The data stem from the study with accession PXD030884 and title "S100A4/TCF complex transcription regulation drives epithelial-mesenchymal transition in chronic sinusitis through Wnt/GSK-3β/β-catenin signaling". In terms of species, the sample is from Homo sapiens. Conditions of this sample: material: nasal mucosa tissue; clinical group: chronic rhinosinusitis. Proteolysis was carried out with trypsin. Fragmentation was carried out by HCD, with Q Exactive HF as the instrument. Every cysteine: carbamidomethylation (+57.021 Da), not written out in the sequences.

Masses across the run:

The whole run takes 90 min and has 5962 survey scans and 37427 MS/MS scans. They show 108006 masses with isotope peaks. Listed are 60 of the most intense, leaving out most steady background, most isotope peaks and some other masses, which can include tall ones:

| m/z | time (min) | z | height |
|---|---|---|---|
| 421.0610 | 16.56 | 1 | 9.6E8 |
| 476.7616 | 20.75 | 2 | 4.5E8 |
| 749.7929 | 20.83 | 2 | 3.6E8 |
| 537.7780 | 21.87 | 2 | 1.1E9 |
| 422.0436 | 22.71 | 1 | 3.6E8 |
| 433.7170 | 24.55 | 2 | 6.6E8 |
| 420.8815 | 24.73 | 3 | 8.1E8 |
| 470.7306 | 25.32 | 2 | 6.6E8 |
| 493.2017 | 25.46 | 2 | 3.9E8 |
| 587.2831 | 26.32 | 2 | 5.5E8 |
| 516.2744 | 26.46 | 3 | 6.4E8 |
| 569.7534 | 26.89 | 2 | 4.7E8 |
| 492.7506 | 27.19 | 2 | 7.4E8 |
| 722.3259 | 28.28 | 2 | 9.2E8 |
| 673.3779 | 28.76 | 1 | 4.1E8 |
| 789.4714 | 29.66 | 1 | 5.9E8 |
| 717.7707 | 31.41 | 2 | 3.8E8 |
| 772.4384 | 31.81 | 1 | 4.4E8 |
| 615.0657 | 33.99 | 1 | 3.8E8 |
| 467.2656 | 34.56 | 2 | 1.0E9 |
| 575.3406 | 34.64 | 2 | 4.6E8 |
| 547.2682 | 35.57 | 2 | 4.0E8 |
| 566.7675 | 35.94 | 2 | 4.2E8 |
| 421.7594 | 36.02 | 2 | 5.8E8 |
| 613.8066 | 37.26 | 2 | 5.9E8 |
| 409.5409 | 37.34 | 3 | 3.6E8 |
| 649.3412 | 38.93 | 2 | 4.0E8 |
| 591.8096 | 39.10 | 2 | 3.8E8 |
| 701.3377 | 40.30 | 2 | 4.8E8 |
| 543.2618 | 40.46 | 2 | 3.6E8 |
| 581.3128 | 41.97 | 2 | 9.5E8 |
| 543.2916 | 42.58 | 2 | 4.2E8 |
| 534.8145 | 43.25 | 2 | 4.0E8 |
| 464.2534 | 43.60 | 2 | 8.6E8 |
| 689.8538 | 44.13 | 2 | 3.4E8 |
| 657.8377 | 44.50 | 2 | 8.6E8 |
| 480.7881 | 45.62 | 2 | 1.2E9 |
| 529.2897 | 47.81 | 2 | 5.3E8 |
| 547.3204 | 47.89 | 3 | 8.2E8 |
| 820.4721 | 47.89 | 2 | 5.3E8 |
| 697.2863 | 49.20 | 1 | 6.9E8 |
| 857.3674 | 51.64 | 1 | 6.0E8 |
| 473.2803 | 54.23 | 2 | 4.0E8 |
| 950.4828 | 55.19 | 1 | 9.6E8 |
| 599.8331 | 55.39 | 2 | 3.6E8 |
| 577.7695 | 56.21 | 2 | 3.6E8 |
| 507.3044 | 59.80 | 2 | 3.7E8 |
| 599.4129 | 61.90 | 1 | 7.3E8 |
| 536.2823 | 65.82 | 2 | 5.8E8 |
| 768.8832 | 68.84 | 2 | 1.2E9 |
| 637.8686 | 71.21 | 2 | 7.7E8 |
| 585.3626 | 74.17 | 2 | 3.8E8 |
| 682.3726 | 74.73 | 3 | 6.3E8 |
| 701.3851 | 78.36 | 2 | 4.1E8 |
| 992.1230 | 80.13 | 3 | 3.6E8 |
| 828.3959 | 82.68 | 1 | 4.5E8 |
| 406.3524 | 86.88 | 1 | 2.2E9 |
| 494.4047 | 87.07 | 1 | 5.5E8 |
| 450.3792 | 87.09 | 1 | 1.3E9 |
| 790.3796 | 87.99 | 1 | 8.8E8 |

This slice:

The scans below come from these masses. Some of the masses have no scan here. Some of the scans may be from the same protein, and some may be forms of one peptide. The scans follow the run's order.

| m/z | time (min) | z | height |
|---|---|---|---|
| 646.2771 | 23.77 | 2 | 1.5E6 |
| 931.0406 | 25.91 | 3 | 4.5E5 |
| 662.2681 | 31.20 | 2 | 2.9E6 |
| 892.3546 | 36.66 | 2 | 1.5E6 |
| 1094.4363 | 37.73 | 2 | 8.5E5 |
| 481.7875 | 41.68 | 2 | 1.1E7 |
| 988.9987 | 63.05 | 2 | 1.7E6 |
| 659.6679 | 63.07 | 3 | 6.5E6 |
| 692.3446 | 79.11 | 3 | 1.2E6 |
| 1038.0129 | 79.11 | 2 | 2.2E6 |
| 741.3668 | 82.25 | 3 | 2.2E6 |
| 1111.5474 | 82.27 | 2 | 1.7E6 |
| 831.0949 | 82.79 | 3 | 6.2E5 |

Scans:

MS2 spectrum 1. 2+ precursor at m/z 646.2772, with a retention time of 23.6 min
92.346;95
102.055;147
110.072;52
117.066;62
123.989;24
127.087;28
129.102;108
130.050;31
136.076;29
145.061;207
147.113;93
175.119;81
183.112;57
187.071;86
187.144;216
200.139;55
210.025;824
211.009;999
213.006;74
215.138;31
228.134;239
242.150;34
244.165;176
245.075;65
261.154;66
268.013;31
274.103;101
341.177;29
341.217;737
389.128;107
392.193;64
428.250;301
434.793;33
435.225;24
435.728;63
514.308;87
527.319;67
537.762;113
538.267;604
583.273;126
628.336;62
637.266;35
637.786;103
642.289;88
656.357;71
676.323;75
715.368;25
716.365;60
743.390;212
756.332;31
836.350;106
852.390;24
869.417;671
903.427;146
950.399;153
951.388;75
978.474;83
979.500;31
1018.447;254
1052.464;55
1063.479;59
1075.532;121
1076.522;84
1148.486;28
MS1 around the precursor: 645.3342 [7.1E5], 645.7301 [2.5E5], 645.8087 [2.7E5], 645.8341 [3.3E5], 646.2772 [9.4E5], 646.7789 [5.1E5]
Candidates:
- SGEDCSEVSPPK, 0.99
Labelled peaks:
341.217 → y3
428.250 → y4
1018.447 → y9
743.390 → y7
145.061 → b2
244.165 → y2
102.055 → imm E
903.427 → y8
129.102 → y1-H2O
389.128 → b4
274.103 → b3
147.113 → y1
656.357 → y6
527.319 → y5
117.066 → a2
637.266 → parent-H2O(2+)

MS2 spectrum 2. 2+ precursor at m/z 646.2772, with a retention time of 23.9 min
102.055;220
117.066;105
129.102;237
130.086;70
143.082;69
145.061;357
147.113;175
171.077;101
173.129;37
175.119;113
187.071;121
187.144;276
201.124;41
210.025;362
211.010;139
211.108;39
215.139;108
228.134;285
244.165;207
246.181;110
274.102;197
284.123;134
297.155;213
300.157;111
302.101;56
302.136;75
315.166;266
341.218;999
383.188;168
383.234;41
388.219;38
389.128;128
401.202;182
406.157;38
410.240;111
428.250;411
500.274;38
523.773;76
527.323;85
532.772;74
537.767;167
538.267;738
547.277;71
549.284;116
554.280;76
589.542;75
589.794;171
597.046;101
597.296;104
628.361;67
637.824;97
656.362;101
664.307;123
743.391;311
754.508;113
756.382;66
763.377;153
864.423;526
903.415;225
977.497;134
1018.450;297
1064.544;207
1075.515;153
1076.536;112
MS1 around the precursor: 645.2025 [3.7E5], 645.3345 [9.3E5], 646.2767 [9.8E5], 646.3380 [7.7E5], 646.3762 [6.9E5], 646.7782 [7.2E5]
Same precursor as scan 1 and at about the same time. The peaks in common include that scan's y2, y3, y4, y5, y6, y7, y8 and y9.
Candidates:
- SGEDCSEVSPPK, 0.99
Labelled peaks:
341.218 → y3
428.250 → y4
145.061 → b2
743.391 → y7
1018.450 → y9
129.102 → y1-H2O
903.415 → y8
102.055 → imm E
244.165 → y2
274.102 → b3
147.113 → y1
389.128 → b4
410.240 → y4-H2O
117.066 → a2
656.362 → y6
527.323 → y5
130.086 → y1-NH3

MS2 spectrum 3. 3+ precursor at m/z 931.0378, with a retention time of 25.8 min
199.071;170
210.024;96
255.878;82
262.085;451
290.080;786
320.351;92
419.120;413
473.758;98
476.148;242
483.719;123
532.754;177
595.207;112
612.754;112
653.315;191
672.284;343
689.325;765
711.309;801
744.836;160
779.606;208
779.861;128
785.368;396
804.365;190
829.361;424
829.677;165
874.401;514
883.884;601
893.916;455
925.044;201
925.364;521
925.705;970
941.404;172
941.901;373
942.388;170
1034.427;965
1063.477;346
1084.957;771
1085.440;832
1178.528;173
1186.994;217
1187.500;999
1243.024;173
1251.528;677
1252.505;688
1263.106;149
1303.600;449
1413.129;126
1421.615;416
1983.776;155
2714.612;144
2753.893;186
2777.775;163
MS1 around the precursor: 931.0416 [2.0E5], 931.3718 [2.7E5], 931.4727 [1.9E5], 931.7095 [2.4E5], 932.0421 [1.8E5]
Candidates:
- CEEGFTGEDCGKPTCPHACHTQGR, 0.90
Labelled peaks:
925.705 → parent-NH3(3+) M+1
1034.427 → y18(2+)
711.309 → y12(2+)
290.080 → b2
1084.957 → y19(2+)
1251.528 → y22(2+)
883.884 → y15(2+)
925.364 → parent-NH3(3+)
262.085 → a2
829.361 → y7
1421.615 → y12
419.120 → b3
941.901 → y16(2+) M+1
1063.477 → y9
476.148 → b4
1186.994 → y21(2+)
925.044 → parent-H2O(3+)
1243.024 → y22-NH3(2+)
941.404 → y16(2+)
483.719 → y8(2+)

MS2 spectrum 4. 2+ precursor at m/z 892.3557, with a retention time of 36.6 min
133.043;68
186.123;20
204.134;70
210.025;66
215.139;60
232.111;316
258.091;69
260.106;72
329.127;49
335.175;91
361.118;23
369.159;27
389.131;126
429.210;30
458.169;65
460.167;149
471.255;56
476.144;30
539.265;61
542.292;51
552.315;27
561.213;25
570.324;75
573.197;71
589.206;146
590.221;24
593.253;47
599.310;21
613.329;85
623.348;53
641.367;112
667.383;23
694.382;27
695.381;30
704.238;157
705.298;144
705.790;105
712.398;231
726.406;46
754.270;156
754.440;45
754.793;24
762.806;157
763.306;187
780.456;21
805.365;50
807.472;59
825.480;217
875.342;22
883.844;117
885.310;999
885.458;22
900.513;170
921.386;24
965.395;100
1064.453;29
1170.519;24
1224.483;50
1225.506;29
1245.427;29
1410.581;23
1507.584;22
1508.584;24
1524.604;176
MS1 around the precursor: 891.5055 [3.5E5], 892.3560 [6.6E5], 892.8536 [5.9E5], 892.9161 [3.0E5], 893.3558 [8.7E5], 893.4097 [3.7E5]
Candidates:
- CVN[Deamidated]GQCVCHEGFMGK, 0.80
- CVNGQ[Deamidated]CVCHEGFMGK, 0.15
Labelled peaks, taking the likeliest candidate:
232.111 → a2
763.306 → y13(2+) M+1
1524.604 → y13
762.806 → y13(2+)
705.298 → y12(2+)
883.844 → parent-NH3(2+)
965.395 → y8
335.175 → y3
260.106 → b2
204.134 → y2
133.043 → a1
539.265 → y5
1224.483 → y10
805.365 → y7
1245.427 → b10
1064.453 → y9
1508.584 → y13-NH3 M+1
1507.584 → y13-NH3
186.123 → y2-H2O

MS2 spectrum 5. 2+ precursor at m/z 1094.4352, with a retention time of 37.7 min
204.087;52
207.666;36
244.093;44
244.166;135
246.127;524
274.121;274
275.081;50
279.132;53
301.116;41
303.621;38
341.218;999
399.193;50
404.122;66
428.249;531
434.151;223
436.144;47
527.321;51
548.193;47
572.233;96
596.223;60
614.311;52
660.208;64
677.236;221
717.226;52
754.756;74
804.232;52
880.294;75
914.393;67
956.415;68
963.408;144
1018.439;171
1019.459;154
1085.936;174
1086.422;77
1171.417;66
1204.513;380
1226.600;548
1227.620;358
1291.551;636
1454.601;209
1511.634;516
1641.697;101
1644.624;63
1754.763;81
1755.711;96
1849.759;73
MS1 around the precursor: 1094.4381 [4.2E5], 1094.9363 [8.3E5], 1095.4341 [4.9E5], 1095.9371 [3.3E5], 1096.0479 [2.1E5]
Compared with scan 1, this peptide measures about 896.32 Da heavier. The peaks in common include that scan's y2, y3, y4, y5 and y9.
Candidates:
- CICNEGYSGEDCSEVSPPK, 0.99
Labelled peaks:
341.218 → y3
1291.551 → y12
428.249 → y4
246.127 → a2
1511.634 → y14
1204.513 → y11
274.121 → b2
434.151 → b3
677.236 → b5
1454.601 → y13
1018.439 → y9
244.166 → y2
880.294 → b7-NH3
404.122 → int. CNE
660.208 → b5-NH3
717.226 → b6-NH3
527.321 → y5
275.081 → int. CN
548.193 → b4
244.093 → int. NE
301.116 → int. NEG

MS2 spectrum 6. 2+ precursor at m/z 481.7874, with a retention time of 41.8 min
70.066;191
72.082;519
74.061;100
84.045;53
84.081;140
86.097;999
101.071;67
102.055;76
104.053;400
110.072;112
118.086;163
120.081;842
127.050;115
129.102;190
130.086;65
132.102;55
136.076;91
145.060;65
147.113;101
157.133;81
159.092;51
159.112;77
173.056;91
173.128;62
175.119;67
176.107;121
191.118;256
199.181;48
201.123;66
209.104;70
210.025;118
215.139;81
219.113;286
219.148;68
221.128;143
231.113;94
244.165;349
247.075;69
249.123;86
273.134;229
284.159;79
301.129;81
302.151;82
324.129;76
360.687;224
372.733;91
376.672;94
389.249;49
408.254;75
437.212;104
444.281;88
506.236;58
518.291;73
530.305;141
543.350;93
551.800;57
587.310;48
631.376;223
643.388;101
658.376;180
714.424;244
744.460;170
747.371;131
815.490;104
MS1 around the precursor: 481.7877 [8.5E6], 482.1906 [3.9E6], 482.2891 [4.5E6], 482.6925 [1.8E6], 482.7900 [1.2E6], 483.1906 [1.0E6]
Candidates:
- FAILENKK, 0.99
Labelled peaks:
86.097 → imm L/I
120.081 → imm F
219.113 → b2
191.118 → a2
631.376 → y5
129.102 → y1-H2O
744.460 → y6
84.081 → imm K-NH3
815.490 → y7
147.113 → y1
372.733 → y6(2+)
102.055 → imm E
408.254 → y7(2+)
518.291 → y4
130.086 → y1-NH3
84.045 → imm E-H2O
389.249 → y3

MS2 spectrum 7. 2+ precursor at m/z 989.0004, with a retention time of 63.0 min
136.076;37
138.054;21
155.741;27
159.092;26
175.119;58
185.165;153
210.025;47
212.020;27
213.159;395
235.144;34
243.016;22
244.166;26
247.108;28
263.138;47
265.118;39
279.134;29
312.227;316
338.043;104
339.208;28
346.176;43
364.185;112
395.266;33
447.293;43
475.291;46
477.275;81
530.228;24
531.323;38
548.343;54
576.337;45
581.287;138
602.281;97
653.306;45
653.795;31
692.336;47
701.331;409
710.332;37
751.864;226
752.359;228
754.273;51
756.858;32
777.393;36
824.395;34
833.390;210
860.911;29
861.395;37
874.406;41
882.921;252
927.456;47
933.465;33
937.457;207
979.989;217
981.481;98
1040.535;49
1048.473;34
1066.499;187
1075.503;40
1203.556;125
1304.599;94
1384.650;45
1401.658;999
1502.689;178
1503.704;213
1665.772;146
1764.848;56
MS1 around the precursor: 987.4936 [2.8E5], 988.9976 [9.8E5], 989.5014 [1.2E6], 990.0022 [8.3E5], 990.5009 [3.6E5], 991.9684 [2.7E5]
Candidates:
- LVVYTPTHEGGLEMQFR, 0.99
Labelled peaks:
1401.658 → y12
701.331 → y12(2+)
213.159 → b2
312.227 → b3
882.921 → y15(2+)
752.359 → y13(2+) M+1
751.864 → y13(2+)
979.989 → parent-H2O(2+)
1503.704 → y13 M+1
833.390 → y14(2+)
937.457 → y8
1066.499 → y9
1502.689 → y13
185.165 → a2
1665.772 → y14
581.287 → y4
1203.556 → y10
364.185 → int. VYT
602.281 → y10(2+)
1304.599 → y11
175.119 → y1
1764.848 → y15
548.343 → a5
1040.535 → b9
692.336 → y12-H2O(2+)
263.138 → int. VY
475.291 → b4
576.337 → b5
346.176 → int. VYT-H2O
447.293 → a4
874.406 → y15-NH3(2+)
265.118 → int. YT
136.076 → imm Y
710.332 → y5
235.144 → int. VY-CO
1048.473 → y9-H2O
247.108 → int. YT-H2O

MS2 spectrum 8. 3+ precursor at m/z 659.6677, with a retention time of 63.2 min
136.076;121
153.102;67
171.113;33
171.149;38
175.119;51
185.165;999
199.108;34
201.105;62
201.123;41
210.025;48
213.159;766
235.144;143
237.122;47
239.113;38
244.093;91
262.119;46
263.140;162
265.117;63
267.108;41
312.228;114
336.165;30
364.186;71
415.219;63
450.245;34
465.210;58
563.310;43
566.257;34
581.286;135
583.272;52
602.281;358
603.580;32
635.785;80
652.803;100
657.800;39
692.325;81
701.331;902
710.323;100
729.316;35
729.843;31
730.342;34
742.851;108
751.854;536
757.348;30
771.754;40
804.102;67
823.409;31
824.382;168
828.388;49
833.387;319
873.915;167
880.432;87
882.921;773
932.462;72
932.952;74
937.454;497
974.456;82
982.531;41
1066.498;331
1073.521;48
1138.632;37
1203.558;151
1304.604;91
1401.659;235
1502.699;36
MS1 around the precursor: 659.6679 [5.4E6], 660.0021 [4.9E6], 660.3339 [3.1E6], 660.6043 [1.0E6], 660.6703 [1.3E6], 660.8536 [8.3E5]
Same neutral mass as scan 7, in a different charge state and at about the same time. Shared peaks include scan 7's y10(2+), y11, y12, y12(2+), y13, y13(2+), y14(2+) and y15(2+).
Candidates:
- LVVYTPTHEGGLEMQFR, 0.99
Labelled peaks:
185.165 → a2
701.331 → y12(2+)
882.921 → y15(2+)
213.159 → b2
751.854 → y13(2+)
937.454 → y8
602.281 → y10(2+)
1066.498 → y9
833.387 → y14(2+)
1401.659 → y12
824.382 → y14-H2O(2+)
873.915 → y15-H2O(2+)
263.140 → int. VY
1203.558 → y10
235.144 → int. VY-CO
581.286 → y4
136.076 → imm Y
312.228 → b3
742.851 → y13-H2O(2+)
652.803 → y11(2+)
710.323 → y5
1304.604 → y11
244.093 → int. EGG
880.432 → y7
932.462 → y16(2+)
364.186 → int. VYT
265.117 → int. YT
465.210 → int. PTHE
175.119 → y1
237.122 → int. YT-CO
267.108 → int. HE
239.113 → int. TH
1502.699 → y13
450.245 → y3
199.108 → int. TP
171.113 → int. GL
823.409 → y6
336.165 → int. PTH

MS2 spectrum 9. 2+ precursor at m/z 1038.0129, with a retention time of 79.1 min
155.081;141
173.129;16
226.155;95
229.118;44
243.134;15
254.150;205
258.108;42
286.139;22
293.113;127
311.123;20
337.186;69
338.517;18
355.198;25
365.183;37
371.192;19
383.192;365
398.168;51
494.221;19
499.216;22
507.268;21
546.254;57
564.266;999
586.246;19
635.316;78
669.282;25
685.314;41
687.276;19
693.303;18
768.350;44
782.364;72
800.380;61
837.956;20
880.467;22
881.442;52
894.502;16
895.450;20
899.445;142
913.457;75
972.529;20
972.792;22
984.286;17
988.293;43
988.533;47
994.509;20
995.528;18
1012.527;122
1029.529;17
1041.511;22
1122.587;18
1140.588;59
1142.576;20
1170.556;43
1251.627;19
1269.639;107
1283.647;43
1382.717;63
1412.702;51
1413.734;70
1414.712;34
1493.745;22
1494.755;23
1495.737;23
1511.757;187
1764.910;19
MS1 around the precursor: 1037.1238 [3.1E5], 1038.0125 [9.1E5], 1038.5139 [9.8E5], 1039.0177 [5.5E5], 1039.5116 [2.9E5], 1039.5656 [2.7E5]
Candidates:
- VPGDQTSTIIQELEPGVEY, 0.99
Labelled peaks:
564.266 → y5
383.192 → int. EPGV
254.150 → b3
1511.757 → b14
899.445 → b9
155.081 → int. PG
293.113 → y2-H2O
1012.527 → b10
1269.639 → b12
226.155 → a3
1382.717 → b13
1140.588 → b11
546.254 → y5-H2O
881.442 → b9-H2O
398.168 → int. PGDQ
229.118 → int. VE
768.350 → b8-H2O
258.108 → int. QE
685.314 → b7
1494.755 → b14-H2O M+1
286.139 → int. GVE
1493.745 → b14-H2O
499.216 → int. PGDQT
311.123 → y2
1764.910 → b17
371.192 → int. IQE
586.246 → int. PGDQTS
1251.627 → b12-H2O
693.303 → y6
1122.587 → b11-H2O
243.134 → int. EL

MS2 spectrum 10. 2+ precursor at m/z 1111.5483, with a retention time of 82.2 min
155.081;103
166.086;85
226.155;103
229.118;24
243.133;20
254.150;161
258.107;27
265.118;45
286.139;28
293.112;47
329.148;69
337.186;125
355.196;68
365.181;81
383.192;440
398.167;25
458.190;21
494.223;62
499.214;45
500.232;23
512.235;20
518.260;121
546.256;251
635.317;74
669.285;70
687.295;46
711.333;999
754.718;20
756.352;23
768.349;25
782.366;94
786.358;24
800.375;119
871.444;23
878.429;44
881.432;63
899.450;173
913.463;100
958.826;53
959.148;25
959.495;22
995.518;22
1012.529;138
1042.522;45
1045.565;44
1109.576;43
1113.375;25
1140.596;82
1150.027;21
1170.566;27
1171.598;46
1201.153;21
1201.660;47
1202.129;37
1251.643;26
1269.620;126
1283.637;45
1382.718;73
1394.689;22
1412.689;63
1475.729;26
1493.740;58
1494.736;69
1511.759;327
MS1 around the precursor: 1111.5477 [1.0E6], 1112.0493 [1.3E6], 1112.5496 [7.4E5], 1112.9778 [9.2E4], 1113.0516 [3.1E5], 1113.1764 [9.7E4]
Relative to scan 9, this peptide measures about 147.07 Da heavier. Recurring here: scan 9's b3, b9, b10, b11, b12, b13 and b14. Moved by the same mass: scan 9's y2 to 458.190 (y3 here), y5 to 711.333 (y6 here).
Candidates:
- VPGDQTSTIIQELEPGVEYF, 0.99
Labelled peaks:
711.333 → y6
383.192 → int. EPGV
1511.759 → b14
546.256 → int. PGVEY
899.450 → b9
254.150 → b3
1012.529 → b10
1269.620 → b12
155.081 → int. PG
226.155 → a3
166.086 → y1
1140.596 → b11
1382.718 → b13
329.148 → y2
1494.736 → b14-NH3
881.432 → b9-H2O
1493.740 → b14-H2O
293.112 → int. EY
499.214 → int. PGDQT
265.118 → int. EY-CO
286.139 → int. GVE
258.107 → int. QE
768.349 → b8-H2O
398.167 → int. PGDQ
229.118 → int. VE
786.358 → b8
500.232 → int. QELE
995.518 → b10-NH3
458.190 → y3
243.133 → int. EL

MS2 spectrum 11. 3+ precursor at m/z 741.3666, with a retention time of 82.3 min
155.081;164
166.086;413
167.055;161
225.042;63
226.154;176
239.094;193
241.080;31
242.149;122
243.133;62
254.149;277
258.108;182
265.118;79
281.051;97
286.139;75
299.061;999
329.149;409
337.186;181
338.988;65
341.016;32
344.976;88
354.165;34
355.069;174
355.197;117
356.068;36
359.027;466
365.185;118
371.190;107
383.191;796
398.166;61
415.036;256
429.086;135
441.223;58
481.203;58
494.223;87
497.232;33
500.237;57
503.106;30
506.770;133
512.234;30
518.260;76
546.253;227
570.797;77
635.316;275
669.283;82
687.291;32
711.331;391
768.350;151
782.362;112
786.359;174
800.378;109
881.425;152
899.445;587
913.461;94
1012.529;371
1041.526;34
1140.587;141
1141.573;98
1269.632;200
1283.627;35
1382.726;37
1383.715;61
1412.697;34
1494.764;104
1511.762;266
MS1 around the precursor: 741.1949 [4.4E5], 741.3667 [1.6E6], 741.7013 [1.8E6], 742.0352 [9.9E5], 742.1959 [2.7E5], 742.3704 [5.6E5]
The same neutral mass as scan 10, in a different charge state and at about the same time. Recurring here: that scan's b9, b10, b11, b12, b14, y1, y2 and y6.
Candidates:
- VPGDQTSTIIQELEPGVEYF, 0.99
Labelled peaks:
383.191 → int. EPGV
899.445 → b9
166.086 → y1
329.149 → y2
711.331 → y6
1012.529 → b10
254.149 → b3
1511.762 → b14
546.253 → int. PGVEY
1269.632 → b12
226.154 → a3
786.359 → b8
768.350 → b8-H2O
1140.587 → b11
371.190 → int. IQE
286.139 → int. GVE
398.166 → int. PGDQ
500.237 → int. QELE
497.232 → b5

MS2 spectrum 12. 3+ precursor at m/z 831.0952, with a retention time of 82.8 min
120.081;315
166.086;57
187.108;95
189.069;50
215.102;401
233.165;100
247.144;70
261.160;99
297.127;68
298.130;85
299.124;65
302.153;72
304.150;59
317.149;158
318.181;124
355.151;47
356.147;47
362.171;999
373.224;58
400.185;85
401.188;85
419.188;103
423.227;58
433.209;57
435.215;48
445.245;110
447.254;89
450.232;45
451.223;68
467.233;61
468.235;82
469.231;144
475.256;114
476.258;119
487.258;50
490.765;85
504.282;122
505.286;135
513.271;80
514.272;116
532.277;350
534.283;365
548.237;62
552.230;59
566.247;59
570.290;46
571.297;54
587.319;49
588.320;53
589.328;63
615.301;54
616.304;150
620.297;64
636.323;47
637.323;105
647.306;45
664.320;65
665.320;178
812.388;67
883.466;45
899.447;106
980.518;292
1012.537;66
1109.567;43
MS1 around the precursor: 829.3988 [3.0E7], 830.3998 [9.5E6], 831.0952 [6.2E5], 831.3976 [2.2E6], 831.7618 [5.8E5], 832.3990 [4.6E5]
Compared with scan 10, this peptide measures about 269.18 Da heavier. The peaks in common include that scan's b9 and b10. Moved by the same mass: scan 10's y6 to 980.518 (y8 here).
Candidates:
- VPGDQTSTIIQELEPGVEYFIR, 0.60
Labelled peaks:
120.081 → imm F
980.518 → y8
899.447 → b9
490.765 → y8(2+)
1012.537 → b10
883.466 → y7
1109.567 → y9

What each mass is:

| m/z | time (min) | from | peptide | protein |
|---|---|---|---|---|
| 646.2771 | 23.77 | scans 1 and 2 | SGEDCSEVSPPK | TNC |
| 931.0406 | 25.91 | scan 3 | CEEGFTGEDCGKPTCPHACHTQGR | TNC |
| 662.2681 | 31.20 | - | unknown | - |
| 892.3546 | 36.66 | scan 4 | CVN[Deamidated]GQCVCHEGFMGK (site uncertain) | TNC |
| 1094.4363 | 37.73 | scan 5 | CICNEGYSGEDCSEVSPPK | TNC |
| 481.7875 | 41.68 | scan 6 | FAILENKK | TNC |
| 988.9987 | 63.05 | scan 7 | LVVYTPTHEGGLEMQFR | TNC |
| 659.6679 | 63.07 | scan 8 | LVVYTPTHEGGLEMQFR | TNC |
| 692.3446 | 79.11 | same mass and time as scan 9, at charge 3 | VPGDQTSTIIQELEPGVEY | TNC |
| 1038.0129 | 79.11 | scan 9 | VPGDQTSTIIQELEPGVEY | TNC |
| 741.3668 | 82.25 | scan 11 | VPGDQTSTIIQELEPGVEYF | TNC |
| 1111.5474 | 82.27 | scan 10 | VPGDQTSTIIQELEPGVEYF | TNC |
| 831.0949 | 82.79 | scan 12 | VPGDQTSTIIQELEPGVEYFIR (uncertain) | TNC, if the peptide is right |

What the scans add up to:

- Scans 1, 2, 3, 4, 5, 6, 7, 8, 9, 10 and 11: 8 peptides of Tenascin (TNC, P24821). These scans cover residues 332-355, 542-556, 609-627, 653-689 and 693-700 of its 2201 residues. Scan 12 may belong here too.